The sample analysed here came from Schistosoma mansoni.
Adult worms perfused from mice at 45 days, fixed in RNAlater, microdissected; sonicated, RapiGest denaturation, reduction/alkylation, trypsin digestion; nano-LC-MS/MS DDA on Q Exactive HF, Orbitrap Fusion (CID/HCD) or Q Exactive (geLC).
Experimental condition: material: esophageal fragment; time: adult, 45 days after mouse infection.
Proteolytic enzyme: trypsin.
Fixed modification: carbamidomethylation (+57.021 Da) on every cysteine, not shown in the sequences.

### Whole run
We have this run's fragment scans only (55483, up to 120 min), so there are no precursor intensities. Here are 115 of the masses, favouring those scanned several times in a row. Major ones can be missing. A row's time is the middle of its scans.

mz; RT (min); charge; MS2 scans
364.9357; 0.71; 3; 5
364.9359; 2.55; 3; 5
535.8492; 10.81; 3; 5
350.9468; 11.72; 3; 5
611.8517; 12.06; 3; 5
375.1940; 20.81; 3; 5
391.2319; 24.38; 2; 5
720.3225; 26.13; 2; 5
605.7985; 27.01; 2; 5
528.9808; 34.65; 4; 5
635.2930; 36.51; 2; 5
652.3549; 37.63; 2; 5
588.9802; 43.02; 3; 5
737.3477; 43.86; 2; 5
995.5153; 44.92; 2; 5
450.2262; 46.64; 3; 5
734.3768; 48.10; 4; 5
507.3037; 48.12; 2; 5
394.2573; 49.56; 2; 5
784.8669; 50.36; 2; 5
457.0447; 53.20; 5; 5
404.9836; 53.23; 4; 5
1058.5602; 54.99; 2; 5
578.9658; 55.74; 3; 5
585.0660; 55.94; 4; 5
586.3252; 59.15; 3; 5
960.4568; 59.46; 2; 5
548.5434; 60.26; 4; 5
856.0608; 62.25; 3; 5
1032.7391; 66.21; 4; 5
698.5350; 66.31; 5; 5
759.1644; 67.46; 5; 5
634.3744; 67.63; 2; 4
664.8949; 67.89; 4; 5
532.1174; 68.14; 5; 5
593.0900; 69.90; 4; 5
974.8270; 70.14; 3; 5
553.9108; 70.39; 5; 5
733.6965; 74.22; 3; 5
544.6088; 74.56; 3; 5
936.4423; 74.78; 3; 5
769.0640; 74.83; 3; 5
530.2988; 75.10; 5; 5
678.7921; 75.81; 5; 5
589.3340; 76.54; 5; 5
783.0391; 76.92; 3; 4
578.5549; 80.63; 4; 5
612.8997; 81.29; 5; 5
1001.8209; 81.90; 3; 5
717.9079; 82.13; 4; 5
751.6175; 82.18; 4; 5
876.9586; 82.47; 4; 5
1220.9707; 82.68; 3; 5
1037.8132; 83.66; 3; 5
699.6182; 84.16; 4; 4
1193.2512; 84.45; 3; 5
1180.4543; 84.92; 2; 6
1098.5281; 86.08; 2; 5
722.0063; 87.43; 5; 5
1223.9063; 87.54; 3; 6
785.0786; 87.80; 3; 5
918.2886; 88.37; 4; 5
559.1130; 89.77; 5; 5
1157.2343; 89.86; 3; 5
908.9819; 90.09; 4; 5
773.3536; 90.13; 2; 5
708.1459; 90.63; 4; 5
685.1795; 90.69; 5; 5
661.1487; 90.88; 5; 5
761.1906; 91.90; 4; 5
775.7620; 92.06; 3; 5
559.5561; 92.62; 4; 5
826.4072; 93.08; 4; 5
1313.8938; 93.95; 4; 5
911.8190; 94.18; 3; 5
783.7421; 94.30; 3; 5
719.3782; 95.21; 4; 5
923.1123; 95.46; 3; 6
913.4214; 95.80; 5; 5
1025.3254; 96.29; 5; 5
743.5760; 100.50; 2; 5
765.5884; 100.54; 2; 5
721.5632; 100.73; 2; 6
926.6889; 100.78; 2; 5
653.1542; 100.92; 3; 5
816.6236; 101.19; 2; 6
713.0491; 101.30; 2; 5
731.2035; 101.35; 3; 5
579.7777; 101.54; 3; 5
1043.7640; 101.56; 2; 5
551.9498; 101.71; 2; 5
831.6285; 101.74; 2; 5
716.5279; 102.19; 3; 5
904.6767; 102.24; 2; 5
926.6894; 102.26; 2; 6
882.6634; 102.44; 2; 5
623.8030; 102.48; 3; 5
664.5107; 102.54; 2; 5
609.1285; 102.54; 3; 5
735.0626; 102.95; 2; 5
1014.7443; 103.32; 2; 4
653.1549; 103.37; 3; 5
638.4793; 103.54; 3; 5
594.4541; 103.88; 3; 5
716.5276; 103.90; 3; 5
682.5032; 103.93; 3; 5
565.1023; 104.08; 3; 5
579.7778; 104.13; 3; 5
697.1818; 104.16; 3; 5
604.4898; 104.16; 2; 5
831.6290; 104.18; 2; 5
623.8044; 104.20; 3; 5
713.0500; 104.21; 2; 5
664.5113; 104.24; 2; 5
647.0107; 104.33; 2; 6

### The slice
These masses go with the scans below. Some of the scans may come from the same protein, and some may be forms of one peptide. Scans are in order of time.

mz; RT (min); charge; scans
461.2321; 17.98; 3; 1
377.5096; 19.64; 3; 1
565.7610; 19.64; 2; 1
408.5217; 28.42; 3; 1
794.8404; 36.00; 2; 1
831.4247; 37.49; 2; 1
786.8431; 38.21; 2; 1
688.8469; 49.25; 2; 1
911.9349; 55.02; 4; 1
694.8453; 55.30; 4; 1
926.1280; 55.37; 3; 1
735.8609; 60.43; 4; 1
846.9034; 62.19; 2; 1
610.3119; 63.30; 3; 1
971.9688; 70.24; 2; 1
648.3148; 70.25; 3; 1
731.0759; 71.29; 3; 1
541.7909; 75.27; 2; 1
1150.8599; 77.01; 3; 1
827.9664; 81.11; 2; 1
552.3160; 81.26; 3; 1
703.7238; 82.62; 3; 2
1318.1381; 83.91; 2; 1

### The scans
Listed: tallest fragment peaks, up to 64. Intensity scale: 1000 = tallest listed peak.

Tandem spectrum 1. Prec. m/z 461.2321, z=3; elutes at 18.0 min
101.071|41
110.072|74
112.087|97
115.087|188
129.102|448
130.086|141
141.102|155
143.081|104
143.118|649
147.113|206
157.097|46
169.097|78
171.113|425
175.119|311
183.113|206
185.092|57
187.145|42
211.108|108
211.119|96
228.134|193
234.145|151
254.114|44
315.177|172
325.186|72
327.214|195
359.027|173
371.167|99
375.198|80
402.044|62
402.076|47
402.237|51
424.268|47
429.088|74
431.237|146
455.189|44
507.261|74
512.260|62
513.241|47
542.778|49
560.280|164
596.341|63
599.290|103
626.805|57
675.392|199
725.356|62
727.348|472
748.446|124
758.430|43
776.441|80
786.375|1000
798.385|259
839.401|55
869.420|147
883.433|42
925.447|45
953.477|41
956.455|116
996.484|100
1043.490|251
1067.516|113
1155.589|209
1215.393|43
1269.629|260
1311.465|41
Annotated peaks: 175.119 y1 | 375.198 y3 | 512.260 y4 | 599.290 y5 | 727.348 y7 | 798.385 y8 | 869.420 y9 | 956.455 y10 | 1043.490 y11 | 171.113 b2 | 513.241 y11-H2O^2 | 143.118 a2 | 110.072 imm(H) | 112.087 imm(R-NH3)
Best candidate: AVAPSSAAGASHAER, probability 99%
Source protein: Red protein (Ik factor) (Cytokine ik), putative (G4LXH6)
Probable co-eluting peptide: GIRPPPGTK, charge 2, m/z 461.78; its peaks: 147.113 y1 | 327.214 b3 | 402.237 y4 | 424.268 b4 | 596.341 y6 | 675.392 b7 | 776.441 b8

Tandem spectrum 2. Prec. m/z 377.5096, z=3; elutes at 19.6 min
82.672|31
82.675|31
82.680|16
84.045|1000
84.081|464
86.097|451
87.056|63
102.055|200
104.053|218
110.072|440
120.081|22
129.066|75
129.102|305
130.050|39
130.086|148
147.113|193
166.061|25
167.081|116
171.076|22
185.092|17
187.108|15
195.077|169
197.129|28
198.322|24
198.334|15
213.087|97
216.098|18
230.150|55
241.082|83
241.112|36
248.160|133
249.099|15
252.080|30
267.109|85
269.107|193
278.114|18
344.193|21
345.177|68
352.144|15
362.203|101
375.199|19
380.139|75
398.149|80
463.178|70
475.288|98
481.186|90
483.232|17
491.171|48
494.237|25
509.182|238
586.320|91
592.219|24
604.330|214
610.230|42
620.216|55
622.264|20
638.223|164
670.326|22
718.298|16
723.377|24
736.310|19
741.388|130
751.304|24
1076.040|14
Annotated peaks: 147.113 y1 | 248.160 y2 | 362.203 y3 | 475.288 y4 | 604.330 y5 | 741.388 y6 | 129.102 y1-H2O | 130.086 y1-NH3 | 230.150 y2-H2O | 344.193 y3-H2O | 345.177 y3-NH3 | 586.320 y5-H2O | 723.377 y6-H2O | 241.082 b2-H2O | 509.182 b4-H2O | 638.223 b5-H2O | 751.304 b6-H2O | 102.055 a1 | 216.098 int. NT | 241.112 int. MH-CO | 249.099 int. HE-H2O | 267.109 int. HE | 269.107 int. MH | 380.139 int. EMH-H2O | 398.149 int. EMH | 494.237 int. HELN | 84.045 imm(E-H2O) | 84.081 imm(K-NH3) | 86.097 imm(L/I) | 87.056 imm(N) | 104.053 imm(M) | 110.072 imm(H)
Best candidate: EEMHELNTK, probability 99%
Source protein: Aldo-keto reductase, putative (G4LXS0)

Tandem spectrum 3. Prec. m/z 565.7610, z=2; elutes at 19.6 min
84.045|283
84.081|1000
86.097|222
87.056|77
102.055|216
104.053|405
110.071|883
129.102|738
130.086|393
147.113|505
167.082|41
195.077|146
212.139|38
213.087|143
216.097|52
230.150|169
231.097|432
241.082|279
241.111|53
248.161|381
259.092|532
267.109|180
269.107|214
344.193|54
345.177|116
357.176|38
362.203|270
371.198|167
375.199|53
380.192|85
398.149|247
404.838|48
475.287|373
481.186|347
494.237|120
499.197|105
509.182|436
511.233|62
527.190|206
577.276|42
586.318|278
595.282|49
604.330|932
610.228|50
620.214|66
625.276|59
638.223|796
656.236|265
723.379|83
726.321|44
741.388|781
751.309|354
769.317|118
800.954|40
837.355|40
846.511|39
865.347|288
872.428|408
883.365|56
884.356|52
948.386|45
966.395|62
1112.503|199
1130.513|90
Same neutral mass as scan 2, in a different charge state and at about the same time. Shared peaks include scan 2's y1, y2, y3, y4, y5 and y6.
Annotated peaks: 147.113 y1 | 248.161 y2 | 362.203 y3 | 475.287 y4 | 604.330 y5 | 741.388 y6 | 371.198 y6^2 | 872.428 y7 | 259.092 b2 | 527.190 b4 | 656.236 b5 | 769.317 b6 | 883.365 b7 | 129.102 y1-H2O | 130.086 y1-NH3 | 230.150 y2-H2O | 344.193 y3-H2O | 345.177 y3-NH3 | 586.318 y5-H2O | 723.379 y6-H2O | 241.082 b2-H2O | 509.182 b4-H2O | 638.223 b5-H2O | 751.309 b6-H2O | 865.347 b7-H2O | 966.395 b8-H2O | 102.055 a1 | 231.097 a2 | 499.197 a4 | 1130.513 parent | 216.097 int. NT | 241.111 int. MH-CO | 267.109 int. HE | 269.107 int. MH | 357.176 int. ELN | 380.192 int. HEL | 398.149 int. EMH | 494.237 int. HELN | 511.233 int. MHEL | 84.045 imm(E-H2O) | 84.081 imm(K-NH3) | 86.097 imm(L/I) | 87.056 imm(N) | 104.053 imm(M) | 110.071 imm(H)
Best candidate: EEMHELNTK, probability 99%
Source protein: Aldo-keto reductase, putative (G4LXS0)

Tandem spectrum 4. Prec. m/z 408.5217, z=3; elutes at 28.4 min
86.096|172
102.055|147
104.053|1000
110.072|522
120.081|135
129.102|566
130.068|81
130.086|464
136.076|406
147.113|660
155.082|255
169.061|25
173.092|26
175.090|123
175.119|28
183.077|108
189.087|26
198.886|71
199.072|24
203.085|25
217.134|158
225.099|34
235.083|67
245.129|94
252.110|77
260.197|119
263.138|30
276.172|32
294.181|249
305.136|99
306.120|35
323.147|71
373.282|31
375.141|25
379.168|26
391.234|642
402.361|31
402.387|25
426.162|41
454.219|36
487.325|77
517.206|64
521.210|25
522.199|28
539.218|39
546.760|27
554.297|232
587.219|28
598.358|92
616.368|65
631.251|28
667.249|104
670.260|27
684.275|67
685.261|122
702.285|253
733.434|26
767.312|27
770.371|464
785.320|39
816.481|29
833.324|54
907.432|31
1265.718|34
Annotated peaks: 147.113 y1 | 294.181 y2 | 391.234 y3 | 554.297 y4 | 770.371 y6 | 907.432 y7 | 454.219 y7^2 | 546.760 y9^2 | 203.085 b2 | 670.260 b6 | 833.324 b7 | 129.102 y1-H2O | 130.086 y1-NH3 | 276.172 y2-H2O | 175.090 a2 | 217.134 int. PF-CO | 225.099 int. HS | 245.129 int. PF | 252.110 int. NH | 323.147 int. ANH | 517.206 int. HSEY | 102.055 imm(E) | 104.053 imm(M) | 110.072 imm(H) | 120.081 imm(F) | 136.076 imm(Y)
Best candidate: MANHSEYPFK, probability 99%
Source protein: Aldo-keto reductase, putative (G4LXS0)

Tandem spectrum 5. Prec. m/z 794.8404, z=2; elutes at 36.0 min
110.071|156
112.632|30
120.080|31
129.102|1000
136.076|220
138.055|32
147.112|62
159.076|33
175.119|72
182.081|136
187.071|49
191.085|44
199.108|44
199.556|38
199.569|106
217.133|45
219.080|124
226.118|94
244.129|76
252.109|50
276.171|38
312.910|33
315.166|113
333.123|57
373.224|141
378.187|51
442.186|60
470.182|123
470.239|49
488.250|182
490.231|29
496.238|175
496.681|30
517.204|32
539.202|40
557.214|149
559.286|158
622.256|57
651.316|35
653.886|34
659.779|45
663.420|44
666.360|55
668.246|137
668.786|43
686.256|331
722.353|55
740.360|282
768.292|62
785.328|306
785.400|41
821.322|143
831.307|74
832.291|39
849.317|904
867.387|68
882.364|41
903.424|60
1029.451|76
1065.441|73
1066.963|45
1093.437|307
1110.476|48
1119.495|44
Annotated peaks: 182.081 y1 | 496.238 y4 | 740.360 y6 | 903.424 y7 | 1119.495 y9 | 219.080 b2 | 333.123 b3 | 470.182 b4 | 557.214 b5 | 686.256 b6 | 849.317 b7 | 1093.437 b9 | 668.786 b11^2 | 722.353 y6-H2O | 539.202 b5-H2O | 622.256 b6-CH4SO | 668.246 b6-H2O | 831.307 b7-H2O | 832.291 b7-NH3 | 659.779 b11-H2O^2 | 191.085 a2 | 442.186 a4 | 821.322 a7 | 1065.441 a9 | 159.076 int. DA-CO | 187.071 int. DA | 244.129 int. KD | 252.109 int. NH | 276.171 int. FK | 315.166 int. KDA | 373.224 int. PFK | 488.250 int. PFKD | 517.204 int. HSEY | 559.286 int. PFKDA | 110.071 imm(H) | 120.080 imm(F) | 136.076 imm(Y)
Best candidate: M[+15.9949]ANHSEYPFKDAY, probability 99%
Source protein: Aldo-keto reductase, putative (G4LXS0)

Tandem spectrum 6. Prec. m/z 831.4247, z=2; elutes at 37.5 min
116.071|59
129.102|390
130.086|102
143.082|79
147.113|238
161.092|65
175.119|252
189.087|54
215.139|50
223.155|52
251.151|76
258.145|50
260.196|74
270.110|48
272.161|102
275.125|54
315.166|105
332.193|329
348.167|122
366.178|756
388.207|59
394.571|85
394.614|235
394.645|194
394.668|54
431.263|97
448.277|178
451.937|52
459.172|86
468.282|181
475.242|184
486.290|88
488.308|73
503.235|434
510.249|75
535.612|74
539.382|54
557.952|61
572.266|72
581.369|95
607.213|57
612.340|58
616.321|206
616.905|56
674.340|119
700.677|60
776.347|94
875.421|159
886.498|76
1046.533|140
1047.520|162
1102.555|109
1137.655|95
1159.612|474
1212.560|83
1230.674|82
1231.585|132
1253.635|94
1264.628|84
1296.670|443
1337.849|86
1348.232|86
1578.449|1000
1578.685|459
Annotated peaks: 147.113 y1 | 332.193 y3 | 431.263 y4 | 674.340 y6 | 886.498 y8 | 1046.533 y9 | 1159.612 y10 | 1296.670 y11 | 366.178 b3 | 503.235 b4 | 616.321 b5 | 776.347 b6 | 875.421 b7 | 1102.555 b9 | 1231.585 b10 | 129.102 y1-H2O | 130.086 y1-NH3 | 258.145 y2-NH3 | 315.166 y3-NH3 | 348.167 b3-H2O | 475.242 a4 | 223.155 int. LH-CO | 251.151 int. LH | 275.125 int. HH | 388.207 int. LHH | 510.249 int. HICV
Best candidate: DLHHICVINEVGQK, probability 99%
Source protein: Hypoxanthine-guanine phosphoribosyltransferase (HGPRT, P09383)

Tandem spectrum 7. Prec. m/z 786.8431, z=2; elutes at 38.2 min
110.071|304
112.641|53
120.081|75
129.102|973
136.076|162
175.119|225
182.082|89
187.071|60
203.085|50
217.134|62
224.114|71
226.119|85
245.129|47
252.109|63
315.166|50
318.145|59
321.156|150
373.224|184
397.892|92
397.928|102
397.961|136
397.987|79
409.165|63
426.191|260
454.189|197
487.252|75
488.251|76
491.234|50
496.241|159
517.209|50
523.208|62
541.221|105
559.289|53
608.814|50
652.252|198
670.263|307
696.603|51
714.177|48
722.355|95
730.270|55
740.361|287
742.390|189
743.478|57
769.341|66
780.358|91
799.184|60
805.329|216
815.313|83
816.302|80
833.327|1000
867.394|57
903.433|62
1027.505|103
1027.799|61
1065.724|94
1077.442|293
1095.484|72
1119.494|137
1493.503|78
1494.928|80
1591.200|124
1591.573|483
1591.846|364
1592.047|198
Compared with scan 5, the neutral mass is about 15.99 Da lighter. Shared peaks include scan 5's y1, y4, y6, y7 and y9. Shifted by that mass: that scan's b2 to 203.085, b4 to 454.189, b5 to 541.221, b6 to 670.263, b7 to 833.327.
Annotated peaks: 182.082 y1 | 496.241 y4 | 740.361 y6 | 903.433 y7 | 1119.494 y9 | 203.085 b2 | 454.189 b4 | 541.221 b5 | 670.263 b6 | 833.327 b7 | 1077.442 b9 | 722.355 y6-H2O | 523.208 b5-H2O | 652.252 b6-H2O | 815.313 b7-H2O | 816.302 b7-NH3 | 426.191 a4 | 805.329 a7 | 315.166 int. KDA | 373.224 int. PFK | 488.251 int. PFKD | 517.209 int. HSEY | 559.289 int. PFKDA | 110.071 imm(H) | 120.081 imm(F) | 136.076 imm(Y)
Best candidate: MANHSEYPFKDAY, probability 99%
Source protein: Aldo-keto reductase, putative (G4LXS0)

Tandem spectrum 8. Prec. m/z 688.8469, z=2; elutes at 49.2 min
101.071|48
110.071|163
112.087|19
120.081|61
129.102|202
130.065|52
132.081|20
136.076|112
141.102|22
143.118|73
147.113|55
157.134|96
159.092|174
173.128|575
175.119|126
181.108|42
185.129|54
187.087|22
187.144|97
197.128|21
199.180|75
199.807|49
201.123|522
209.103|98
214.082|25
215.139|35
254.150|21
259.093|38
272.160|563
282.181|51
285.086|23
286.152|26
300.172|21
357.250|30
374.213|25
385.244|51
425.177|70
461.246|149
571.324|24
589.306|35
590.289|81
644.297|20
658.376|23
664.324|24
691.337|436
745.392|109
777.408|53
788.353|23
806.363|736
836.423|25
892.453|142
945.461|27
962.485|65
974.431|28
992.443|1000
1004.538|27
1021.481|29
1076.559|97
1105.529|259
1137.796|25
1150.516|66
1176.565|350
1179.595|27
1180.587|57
Annotated peaks: 175.119 y1 | 374.213 y3 | 461.246 y4 | 590.289 y5 | 691.337 y6 | 806.363 y7 | 992.443 y8 | 1105.529 y9 | 1176.565 y10 | 201.123 b2 | 272.160 b3 | 385.244 b4 | 571.324 b5 | 286.152 y2-NH3 | 788.353 y7-H2O | 974.431 y8-H2O | 254.150 b3-H2O | 173.128 a2 | 357.250 a4 | 157.134 int. IA-CO | 185.129 int. IA | 300.172 int. LW | 101.071 imm(Q) | 112.087 imm(R-NH3) | 159.092 imm(W)
Best candidate: SIALWDTESAQR, probability 99%
Source protein: U5 small nuclear ribonucleoprotein 40 kDa protein (G4VPH0)

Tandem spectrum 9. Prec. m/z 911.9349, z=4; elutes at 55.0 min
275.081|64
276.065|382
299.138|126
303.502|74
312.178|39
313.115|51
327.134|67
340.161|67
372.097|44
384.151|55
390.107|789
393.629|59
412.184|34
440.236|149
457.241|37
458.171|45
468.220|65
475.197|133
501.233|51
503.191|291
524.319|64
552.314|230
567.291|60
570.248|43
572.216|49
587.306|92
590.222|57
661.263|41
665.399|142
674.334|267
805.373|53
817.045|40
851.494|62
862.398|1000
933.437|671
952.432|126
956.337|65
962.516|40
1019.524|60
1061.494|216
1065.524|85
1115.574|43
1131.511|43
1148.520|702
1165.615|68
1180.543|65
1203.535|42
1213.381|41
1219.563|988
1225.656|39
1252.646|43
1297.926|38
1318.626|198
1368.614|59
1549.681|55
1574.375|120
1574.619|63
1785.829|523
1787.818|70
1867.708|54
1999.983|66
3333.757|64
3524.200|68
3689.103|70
Annotated peaks: no ion series assigned
Best candidate: unknown

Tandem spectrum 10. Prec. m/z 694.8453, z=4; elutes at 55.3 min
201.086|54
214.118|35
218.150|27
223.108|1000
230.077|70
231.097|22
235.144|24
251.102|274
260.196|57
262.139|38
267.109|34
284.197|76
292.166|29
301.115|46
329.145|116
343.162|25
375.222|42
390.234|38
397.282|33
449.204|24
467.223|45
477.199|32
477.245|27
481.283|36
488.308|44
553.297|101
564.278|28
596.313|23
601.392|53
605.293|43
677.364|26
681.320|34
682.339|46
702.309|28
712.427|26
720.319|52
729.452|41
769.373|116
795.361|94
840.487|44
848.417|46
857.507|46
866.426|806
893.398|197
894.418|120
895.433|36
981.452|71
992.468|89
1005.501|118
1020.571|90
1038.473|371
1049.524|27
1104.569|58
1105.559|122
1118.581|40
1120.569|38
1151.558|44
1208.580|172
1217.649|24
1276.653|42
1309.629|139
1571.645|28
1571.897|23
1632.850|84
Annotated peaks: 262.139 y2 | 390.234 y3 | 553.297 y4 | 682.339 y5 | 769.373 y6 | 866.426 y7 | 981.452 y8 | 1038.473 y9 | 1151.558 y10 | 1208.580 y11 | 1309.629 y12 | 1632.850 y15 | 251.102 b2 | 848.417 y7-H2O | 223.108 a2 | 214.118 int. VN | 230.077 int. ND | 267.109 int. HE | 292.166 int. YK | 329.145 int. VND | 343.162 int. GLGD | 467.223 int. SIHE | 477.199 int. PSEY | 477.245 int. IHEP | 605.293 int. PSEYK | 720.319 int. PSEYKD
Best candidate: SYVNDVSIHEPILTGLGDPSEYKDK, probability 99%
Source protein: Hypoxanthine-guanine phosphoribosyltransferase (HGPRT, P09383)

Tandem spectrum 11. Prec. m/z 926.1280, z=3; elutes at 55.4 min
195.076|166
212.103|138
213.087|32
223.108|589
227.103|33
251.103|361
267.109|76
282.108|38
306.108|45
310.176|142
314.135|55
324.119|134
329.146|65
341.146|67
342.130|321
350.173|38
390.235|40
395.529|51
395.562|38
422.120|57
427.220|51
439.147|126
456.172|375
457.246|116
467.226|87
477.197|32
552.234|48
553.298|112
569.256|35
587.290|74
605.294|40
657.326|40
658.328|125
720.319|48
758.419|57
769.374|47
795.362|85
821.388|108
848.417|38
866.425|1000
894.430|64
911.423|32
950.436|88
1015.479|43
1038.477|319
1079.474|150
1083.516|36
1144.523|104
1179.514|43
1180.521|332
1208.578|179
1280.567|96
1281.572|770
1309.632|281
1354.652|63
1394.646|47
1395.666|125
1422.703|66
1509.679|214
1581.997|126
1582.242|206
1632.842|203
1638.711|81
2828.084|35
Same neutral mass as scan 10, at another charge and at about the same time. Recurring here: that scan's y3, y4, y6, y7, y9, y11, y12 and y15.
Annotated peaks: 390.235 y3 | 553.298 y4 | 769.374 y6 | 866.425 y7 | 1038.477 y9 | 1208.578 y11 | 1309.632 y12 | 1422.703 y13 | 1632.842 y15 | 251.103 b2 | 350.173 b3 | 1015.479 b9 | 1144.523 b10 | 1354.652 b12 | 848.417 y7-H2O | 223.108 a2 | 314.135 int. PSE | 329.146 int. VND | 467.226 int. SIHE | 477.197 int. PSEY | 605.294 int. PSEYK | 720.319 int. PSEYKD
Best candidate: SYVNDVSIHEPILTGLGDPSEYKDK, probability 99%
Source protein: Hypoxanthine-guanine phosphoribosyltransferase (HGPRT, P09383)
Probable co-eluting peptide: NPEDITTEEYAEFYK, charge 2, m/z 924.91; its peaks: 212.103 b2 | 310.176 y2 | 341.146 b3 | 456.172 b4 | 457.246 y3 | 569.256 b5 | 657.326 y5 | 1179.514 y9 | 1280.567 y10

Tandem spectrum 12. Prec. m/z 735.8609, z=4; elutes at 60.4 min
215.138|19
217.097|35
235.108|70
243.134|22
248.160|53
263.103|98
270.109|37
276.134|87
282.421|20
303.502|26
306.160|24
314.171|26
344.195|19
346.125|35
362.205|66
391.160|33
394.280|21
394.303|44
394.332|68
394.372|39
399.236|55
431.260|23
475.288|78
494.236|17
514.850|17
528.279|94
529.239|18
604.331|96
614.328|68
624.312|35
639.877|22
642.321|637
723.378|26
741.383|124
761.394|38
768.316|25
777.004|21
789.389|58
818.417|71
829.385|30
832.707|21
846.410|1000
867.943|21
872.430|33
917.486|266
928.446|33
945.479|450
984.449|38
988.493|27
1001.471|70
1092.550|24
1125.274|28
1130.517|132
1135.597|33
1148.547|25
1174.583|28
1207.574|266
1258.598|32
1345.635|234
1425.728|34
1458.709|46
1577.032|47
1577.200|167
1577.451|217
Compared with scan 3, this peptide measures about 1809.91 Da heavier. Shared peaks include that scan's y2, y3, y4, y5, y6 and y7.
Annotated peaks: 248.160 y2 | 362.205 y3 | 475.288 y4 | 604.331 y5 | 741.383 y6 | 872.430 y7 | 1001.471 y8 | 1130.517 y9 | 1258.598 y10 | 1345.635 y11 | 399.236 b3 | 528.279 b4 | 642.321 b5 | 789.389 b6 | 846.410 b7 | 945.479 b8 | 1092.550 b9 | 1207.574 b10 | 344.195 y3-H2O | 723.378 y6-H2O | 984.449 y8-NH3 | 624.312 b5-H2O | 829.385 b7-NH3 | 928.446 b8-NH3 | 614.328 a5 | 761.394 a6 | 818.417 a7 | 917.486 a8 | 215.138 int. IE-CO | 235.108 int. FD-CO | 243.134 int. IE | 263.103 int. FD | 276.134 int. FQ | 391.160 int. ENF | 494.236 int. HELN
Best candidate: RIEENFGVFDFQLSKEEMHELNTK, probability 99%
Source protein: Aldo-keto reductase, putative (G4LXS0)

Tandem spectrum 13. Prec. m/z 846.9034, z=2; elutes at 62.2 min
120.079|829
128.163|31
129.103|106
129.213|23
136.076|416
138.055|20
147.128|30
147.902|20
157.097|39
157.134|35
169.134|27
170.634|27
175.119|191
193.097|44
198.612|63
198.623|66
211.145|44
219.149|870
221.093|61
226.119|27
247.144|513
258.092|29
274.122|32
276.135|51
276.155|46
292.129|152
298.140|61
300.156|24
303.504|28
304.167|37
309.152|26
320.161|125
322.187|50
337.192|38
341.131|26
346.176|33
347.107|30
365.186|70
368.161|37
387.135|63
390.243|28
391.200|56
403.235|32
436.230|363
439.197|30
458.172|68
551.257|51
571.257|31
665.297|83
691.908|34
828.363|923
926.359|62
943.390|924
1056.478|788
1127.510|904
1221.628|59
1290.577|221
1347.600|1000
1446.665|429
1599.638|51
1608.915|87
Annotated peaks: 175.119 y1 | 322.187 y2 | 436.230 y3 | 551.257 y4 | 665.297 y5 | 828.363 y6 | 943.390 y7 | 1056.478 y8 | 1127.510 y9 | 1290.577 y10 | 1347.600 y11 | 1446.665 y12 | 247.144 b2 | 403.235 b4 | 926.359 y7-NH3 | 219.149 a2 | 129.103 int. VG-CO | 157.097 int. VG | 193.097 int. GY-CO | 221.093 int. GY | 292.129 int. GYA | 300.156 int. ALD | 320.161 int. VGY | 391.200 int. VGYA | 120.079 imm(F) | 136.076 imm(Y)
Best candidate: FVVGYALDYNDNFR, probability 99%
Source protein: Hypoxanthine-guanine phosphoribosyltransferase (HGPRT, P09383)

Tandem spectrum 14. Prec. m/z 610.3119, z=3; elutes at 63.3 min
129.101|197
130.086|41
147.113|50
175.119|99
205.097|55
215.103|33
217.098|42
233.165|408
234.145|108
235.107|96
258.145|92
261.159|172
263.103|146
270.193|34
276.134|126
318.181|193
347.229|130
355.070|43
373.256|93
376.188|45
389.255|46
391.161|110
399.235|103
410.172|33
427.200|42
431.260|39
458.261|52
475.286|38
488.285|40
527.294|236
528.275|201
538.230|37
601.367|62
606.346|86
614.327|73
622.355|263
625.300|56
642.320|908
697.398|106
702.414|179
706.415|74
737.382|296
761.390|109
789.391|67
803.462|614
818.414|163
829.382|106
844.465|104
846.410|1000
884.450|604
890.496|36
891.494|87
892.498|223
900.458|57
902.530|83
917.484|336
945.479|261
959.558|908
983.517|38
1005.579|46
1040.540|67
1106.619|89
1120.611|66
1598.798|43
Relative to scan 12, this peptide measures about 1111.50 Da lighter. The peaks in common include that scan's b3, b4, b5, b6, b7 and b8.
Annotated peaks: 147.113 y1 | 234.145 y2 | 347.229 y3 | 475.286 y4 | 622.355 y5 | 737.382 y6 | 884.450 y7 | 983.517 y8 | 1040.540 y9 | 270.193 b2 | 399.235 b3 | 528.275 b4 | 642.320 b5 | 789.391 b6 | 846.410 b7 | 945.479 b8 | 129.101 y1-H2O | 130.086 y1-NH3 | 458.261 y4-NH3 | 625.300 b5-NH3 | 829.382 b7-NH3 | 614.327 a5 | 761.390 a6 | 818.414 a7 | 917.484 a8 | 205.097 int. FG | 235.107 int. FD-CO | 263.103 int. FD | 276.134 int. FQ | 391.161 int. ENF | 410.172 int. FDF | 538.230 int. FDFQ
Best candidate: RIEENFGVFDFQLSK, probability 99%
Source protein: Aldo-keto reductase, putative (G4LXS0)
Probable co-eluting peptide: LFGVTTLDVVR, charge 2, m/z 610.36; its peaks: 175.119 y1 | 261.159 b2 | 318.181 b3 | 373.256 y3 | 488.285 y4 | 601.367 y5 | 702.414 y6 | 803.462 y7 | 902.530 y8 | 959.558 y9 | 1106.619 y10

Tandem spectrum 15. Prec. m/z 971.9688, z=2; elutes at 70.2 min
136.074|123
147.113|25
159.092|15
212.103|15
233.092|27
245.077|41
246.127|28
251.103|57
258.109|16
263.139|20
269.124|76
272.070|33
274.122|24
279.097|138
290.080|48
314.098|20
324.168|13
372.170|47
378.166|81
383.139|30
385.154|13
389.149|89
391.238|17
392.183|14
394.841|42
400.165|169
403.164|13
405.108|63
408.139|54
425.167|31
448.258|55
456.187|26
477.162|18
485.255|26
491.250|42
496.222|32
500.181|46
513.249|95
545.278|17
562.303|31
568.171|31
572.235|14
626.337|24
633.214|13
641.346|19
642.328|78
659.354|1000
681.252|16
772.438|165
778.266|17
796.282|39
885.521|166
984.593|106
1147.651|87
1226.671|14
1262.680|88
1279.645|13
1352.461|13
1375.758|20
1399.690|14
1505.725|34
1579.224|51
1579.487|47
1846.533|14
Annotated peaks: 147.113 y1 | 391.238 y3 | 448.258 y4 | 562.303 y5 | 659.354 y6 | 772.438 y7 | 885.521 y8 | 984.593 y9 | 1147.651 y10 | 1262.680 y11 | 1375.758 y12 | 279.097 b2 | 408.139 b3 | 568.171 b4 | 681.252 b5 | 796.282 b6 | 545.278 y5-NH3 | 642.328 y6-NH3 | 778.266 b6-H2O | 251.103 a2 | 212.103 int. PN | 245.077 int. DE | 246.127 int. CL-CO | 263.139 int. YV | 269.124 int. PNG | 272.070 int. EC-H2O | 274.122 int. CL | 290.080 int. EC | 378.166 int. DYV | 385.154 int. ECL-H2O | 389.149 int. CLD | 392.183 int. LDY | 400.165 int. PNGM | 403.164 int. ECL | 405.108 int. DEC | 491.250 int. LDYV | 513.249 int. PNGMI | 136.074 imm(Y)
Best candidate: YDECLDYVLIPNGMIK, probability 99%
Source protein: Hypoxanthine-guanine phosphoribosyltransferase (HGPRT, P09383)

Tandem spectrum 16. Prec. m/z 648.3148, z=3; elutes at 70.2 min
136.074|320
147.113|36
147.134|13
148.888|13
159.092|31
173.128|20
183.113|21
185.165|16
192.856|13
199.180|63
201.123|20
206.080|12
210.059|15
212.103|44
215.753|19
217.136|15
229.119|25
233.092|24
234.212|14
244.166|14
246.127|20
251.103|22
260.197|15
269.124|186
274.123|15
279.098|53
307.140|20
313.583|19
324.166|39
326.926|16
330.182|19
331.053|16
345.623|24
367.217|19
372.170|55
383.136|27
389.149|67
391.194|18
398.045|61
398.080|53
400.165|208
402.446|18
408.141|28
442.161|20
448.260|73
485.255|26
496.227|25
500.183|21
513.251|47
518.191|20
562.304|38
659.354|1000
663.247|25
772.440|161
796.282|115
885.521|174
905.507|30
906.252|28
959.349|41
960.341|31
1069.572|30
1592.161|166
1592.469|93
The same neutral mass as scan 15, in a different charge state and at about the same time. The peaks in common include that scan's b3, b6, y1, y4, y5, y6, y7 and y8.
Annotated peaks: 147.113 y1 | 260.197 y2 | 448.260 y4 | 562.304 y5 | 659.354 y6 | 330.182 y6^2 | 772.440 y7 | 885.521 y8 | 279.098 b2 | 408.141 b3 | 796.282 b6 | 959.349 b7 | 663.247 b5-H2O | 251.103 a2 | 201.123 int. LD-CO | 212.103 int. PN | 229.119 int. LD | 246.127 int. CL-CO | 269.124 int. PNG | 274.123 int. CL | 389.149 int. CLD | 400.165 int. PNGM | 513.251 int. PNGMI | 518.191 int. DECL | 136.074 imm(Y)
Best candidate: YDECLDYVLIPNGMIK, probability 99%
Source protein: Hypoxanthine-guanine phosphoribosyltransferase (HGPRT, P09383)

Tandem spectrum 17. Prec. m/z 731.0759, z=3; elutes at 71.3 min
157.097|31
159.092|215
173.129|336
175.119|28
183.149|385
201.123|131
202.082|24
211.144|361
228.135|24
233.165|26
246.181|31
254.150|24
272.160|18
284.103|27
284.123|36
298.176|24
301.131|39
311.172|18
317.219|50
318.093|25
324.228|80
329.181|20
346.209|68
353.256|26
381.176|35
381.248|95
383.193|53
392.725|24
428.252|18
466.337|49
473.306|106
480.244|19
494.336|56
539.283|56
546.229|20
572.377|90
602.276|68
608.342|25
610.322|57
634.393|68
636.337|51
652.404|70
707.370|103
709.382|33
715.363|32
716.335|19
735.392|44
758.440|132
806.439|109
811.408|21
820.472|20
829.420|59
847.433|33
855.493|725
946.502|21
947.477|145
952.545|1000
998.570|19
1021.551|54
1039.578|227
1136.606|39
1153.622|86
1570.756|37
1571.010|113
Annotated peaks: 246.181 y2 | 317.219 y3 | 473.306 y5 | 572.377 y6 | 758.440 y8 | 855.493 y9 | 428.252 y9^2 | 952.545 y10 | 1039.578 y11 | 1153.622 y12 | 201.123 b2 | 298.176 b3 | 173.129 a2 | 157.097 int. VG | 183.149 int. IP-CO | 202.082 int. NS | 211.144 int. IP | 228.135 int. GLG | 254.150 int. LGT-H2O | 272.160 int. LGT | 284.123 int. PGE | 301.131 int. WN | 324.228 int. IPI | 329.181 int. GLGT | 381.176 int. PPGE | 381.248 int. PIIG | 383.193 int. PGEV | 480.244 int. PPGEV | 494.336 int. PIIGL | 539.283 int. PGEVGV | 159.092 imm(W)
Best candidate: SIPIIGLGTWNSPPGEVGVAVK, probability 99%
Source protein: Aldo-keto reductase, putative (G4LXS0)

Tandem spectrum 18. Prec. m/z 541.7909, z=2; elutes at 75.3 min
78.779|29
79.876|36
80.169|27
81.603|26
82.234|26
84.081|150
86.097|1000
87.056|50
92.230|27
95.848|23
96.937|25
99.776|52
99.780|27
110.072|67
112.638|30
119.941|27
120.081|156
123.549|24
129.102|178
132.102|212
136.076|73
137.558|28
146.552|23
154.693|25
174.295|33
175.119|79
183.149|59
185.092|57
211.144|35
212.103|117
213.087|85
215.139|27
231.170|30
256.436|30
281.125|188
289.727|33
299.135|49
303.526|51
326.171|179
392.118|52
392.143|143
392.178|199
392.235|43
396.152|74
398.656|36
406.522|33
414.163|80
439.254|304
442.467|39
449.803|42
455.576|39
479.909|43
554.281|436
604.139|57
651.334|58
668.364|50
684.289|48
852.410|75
Annotated peaks: 132.102 y1 | 231.170 y2 | 213.087 b2 | 326.171 b3 | 439.254 b4 | 554.281 b5 | 651.334 b6 | 852.410 b8 | 185.092 a2 | 183.149 int. PL-CO | 211.144 int. PL | 212.103 int. PN | 281.125 int. PNS-H2O | 299.135 int. PNS | 414.163 int. DPNS | 86.097 imm(L/I) | 87.056 imm(N)
Best candidate: DPLLDPNSVL, probability 99%
Source protein: Putative transmembrane 4 superfamily member (G4VFD9)

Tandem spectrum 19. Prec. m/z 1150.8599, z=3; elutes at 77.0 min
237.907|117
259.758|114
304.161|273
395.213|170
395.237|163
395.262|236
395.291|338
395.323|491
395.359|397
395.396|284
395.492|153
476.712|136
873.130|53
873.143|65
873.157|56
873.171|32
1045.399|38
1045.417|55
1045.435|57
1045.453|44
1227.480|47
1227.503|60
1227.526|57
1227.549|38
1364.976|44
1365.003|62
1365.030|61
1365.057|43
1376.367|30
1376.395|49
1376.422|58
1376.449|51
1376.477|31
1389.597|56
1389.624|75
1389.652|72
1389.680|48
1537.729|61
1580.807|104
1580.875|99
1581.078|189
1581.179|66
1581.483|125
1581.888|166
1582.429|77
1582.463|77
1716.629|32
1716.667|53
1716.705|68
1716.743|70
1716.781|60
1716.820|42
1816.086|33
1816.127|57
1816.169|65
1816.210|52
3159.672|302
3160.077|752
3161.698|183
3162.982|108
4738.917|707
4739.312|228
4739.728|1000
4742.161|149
Annotated peaks: no ion series assigned
Best candidate: unidentified

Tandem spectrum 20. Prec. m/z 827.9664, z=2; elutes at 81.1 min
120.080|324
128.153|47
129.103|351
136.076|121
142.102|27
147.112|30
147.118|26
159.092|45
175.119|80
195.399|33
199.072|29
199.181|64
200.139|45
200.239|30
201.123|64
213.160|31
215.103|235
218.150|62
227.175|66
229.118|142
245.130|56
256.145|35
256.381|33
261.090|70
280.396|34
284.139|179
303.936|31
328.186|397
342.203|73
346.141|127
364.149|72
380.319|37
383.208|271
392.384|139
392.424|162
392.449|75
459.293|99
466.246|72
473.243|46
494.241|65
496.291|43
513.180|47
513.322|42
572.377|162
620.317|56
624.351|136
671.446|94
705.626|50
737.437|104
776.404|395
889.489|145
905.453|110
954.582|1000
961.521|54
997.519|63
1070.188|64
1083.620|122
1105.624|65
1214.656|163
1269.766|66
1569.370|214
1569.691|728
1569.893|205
Annotated peaks: 147.112 y1 | 218.150 y2 | 459.293 y4 | 572.377 y5 | 671.446 y6 | 954.582 y8 | 1083.620 y9 | 1214.656 y10 | 215.103 b2 | 328.186 b3 | 129.103 y1-H2O | 200.139 y2-H2O | 201.123 y2-NH3 | 342.203 int. DLL | 383.208 int. PWV | 473.243 int. DLLM | 496.291 int. PWVL | 624.351 int. PWVLQ | 737.437 int. PWVLQI | 159.092 imm(W)
Best candidate: VDLLMEPWVLQIAK, probability 99%
Source protein: Aldo-keto reductase, putative (G4LXS0)

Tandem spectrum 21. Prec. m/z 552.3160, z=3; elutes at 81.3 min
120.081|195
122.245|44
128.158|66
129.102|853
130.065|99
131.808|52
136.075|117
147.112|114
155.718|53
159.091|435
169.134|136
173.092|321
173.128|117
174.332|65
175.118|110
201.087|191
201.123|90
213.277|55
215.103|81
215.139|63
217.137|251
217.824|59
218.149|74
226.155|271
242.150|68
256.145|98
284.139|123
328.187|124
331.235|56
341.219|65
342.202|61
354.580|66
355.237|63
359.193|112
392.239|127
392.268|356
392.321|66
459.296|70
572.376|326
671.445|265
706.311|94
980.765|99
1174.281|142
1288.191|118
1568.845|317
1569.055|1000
Same neutral mass as scan 20, at another charge and at about the same time. Recurring here: scan 20's b2, b3, y1, y2, y4, y5 and y6.
Annotated peaks: 147.112 y1 | 218.149 y2 | 331.235 y3 | 459.296 y4 | 572.376 y5 | 671.445 y6 | 215.103 b2 | 328.187 b3 | 129.102 y1-H2O | 201.123 y2-NH3 | 341.219 int. VLQ | 342.202 int. DLL | 355.237 int. LQI | 159.091 imm(W)
Best candidate: VDLLMEPWVLQIAK, probability 90%
Source protein: Aldo-keto reductase, putative (G4LXS0)

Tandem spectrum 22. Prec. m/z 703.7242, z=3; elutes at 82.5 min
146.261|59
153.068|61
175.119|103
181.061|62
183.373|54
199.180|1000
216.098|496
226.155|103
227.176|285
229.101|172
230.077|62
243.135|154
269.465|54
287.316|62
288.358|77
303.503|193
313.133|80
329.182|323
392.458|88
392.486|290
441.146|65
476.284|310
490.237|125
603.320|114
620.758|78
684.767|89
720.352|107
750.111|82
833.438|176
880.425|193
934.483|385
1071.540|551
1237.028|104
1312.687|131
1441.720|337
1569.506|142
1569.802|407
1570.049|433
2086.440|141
Annotated peaks: 175.119 y1 | 476.284 y4 | 720.352 y6 | 833.438 y7 | 934.483 y8 | 1071.540 y9 | 1312.687 y11 | 1441.720 y12 | 227.176 b2 | 199.180 a2 | 216.098 int. SQ | 243.135 int. LE | 329.182 int. ISQ
Best candidate: LISQILELQHTLEDLSTR, probability 99%
Source protein: Short coiled-coil protein (A0A5K4F3J3)

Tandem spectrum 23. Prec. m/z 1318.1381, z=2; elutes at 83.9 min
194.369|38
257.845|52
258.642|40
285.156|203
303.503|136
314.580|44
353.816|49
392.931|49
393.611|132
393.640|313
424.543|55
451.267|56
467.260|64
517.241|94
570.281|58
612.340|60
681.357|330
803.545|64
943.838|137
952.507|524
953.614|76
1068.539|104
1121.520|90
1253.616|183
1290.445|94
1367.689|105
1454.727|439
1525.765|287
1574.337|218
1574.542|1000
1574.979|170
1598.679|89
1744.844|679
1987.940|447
Annotated peaks: 451.267 y3 | 681.357 y5 | 952.507 y8 | 1253.616 y10 | 1744.844 y15 | 1987.940 y17 | 285.156 b3 | 517.241 b5-H2O
Best candidate: GNIYSINEGYASLWDSAITEYIR, probability 90%
Source protein: Fructose-1,6-bisphosphatase isozyme 2 (G4VML1)

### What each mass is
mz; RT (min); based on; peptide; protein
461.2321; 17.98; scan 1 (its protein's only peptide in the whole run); AVAPSSAAGASHAER; Red protein (Ik factor) (Cytokine ik), putative (G4LXH6) (rests on one peptide)
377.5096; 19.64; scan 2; EEMHELNTK; Aldo-keto reductase, putative (G4LXS0)
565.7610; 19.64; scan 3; EEMHELNTK; Aldo-keto reductase, putative (G4LXS0)
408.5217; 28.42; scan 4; MANHSEYPFK; Aldo-keto reductase, putative (G4LXS0)
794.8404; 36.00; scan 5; M[+15.9949]ANHSEYPFKDAY; Aldo-keto reductase, putative (G4LXS0)
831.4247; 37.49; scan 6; DLHHICVINEVGQK; HGPRT
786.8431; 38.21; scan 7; MANHSEYPFKDAY; Aldo-keto reductase, putative (G4LXS0)
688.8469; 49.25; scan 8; SIALWDTESAQR; U5 small nuclear ribonucleoprotein 40 kDa protein (G4VPH0)
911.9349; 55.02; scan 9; unknown; -
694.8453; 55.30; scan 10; SYVNDVSIHEPILTGLGDPSEYKDK; HGPRT
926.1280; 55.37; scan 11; SYVNDVSIHEPILTGLGDPSEYKDK; HGPRT
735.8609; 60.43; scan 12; RIEENFGVFDFQLSKEEMHELNTK; Aldo-keto reductase, putative (G4LXS0)
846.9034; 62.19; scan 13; FVVGYALDYNDNFR; HGPRT
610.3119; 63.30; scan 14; RIEENFGVFDFQLSK; Aldo-keto reductase, putative (G4LXS0)
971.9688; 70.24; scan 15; YDECLDYVLIPNGMIK; HGPRT
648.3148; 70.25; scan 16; YDECLDYVLIPNGMIK; HGPRT
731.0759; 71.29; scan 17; SIPIIGLGTWNSPPGEVGVAVK; Aldo-keto reductase, putative (G4LXS0)
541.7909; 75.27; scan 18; DPLLDPNSVL; Putative transmembrane 4 superfamily member (G4VFD9)
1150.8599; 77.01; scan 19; unknown; -
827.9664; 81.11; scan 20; VDLLMEPWVLQIAK; Aldo-keto reductase, putative (G4LXS0)
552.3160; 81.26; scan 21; VDLLMEPWVLQIAK; Aldo-keto reductase, putative (G4LXS0)
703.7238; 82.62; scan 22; LISQILELQHTLEDLSTR; Short coiled-coil protein (A0A5K4F3J3)
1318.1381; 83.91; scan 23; GNIYSINEGYASLWDSAITEYIR; Fructose-1,6-bisphosphatase isozyme 2 (G4VML1)

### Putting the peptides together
- Scans 2, 3, 4, 5, 7, 12, 14, 17, 20 and 21: 7 peptides of Aldo-keto reductase, putative (G4LXS0). These scans cover residues 11-32, 220-233, 263-286 and 298-310 of its 310 residues.
- Scans 6, 10, 11, 13, 15 and 16: 4 peptides of Hypoxanthine-guanine phosphoribosyltransferase (HGPRT, P09383). These scans cover residues 85-100, 164-188 and 246-273 of its 284 residues.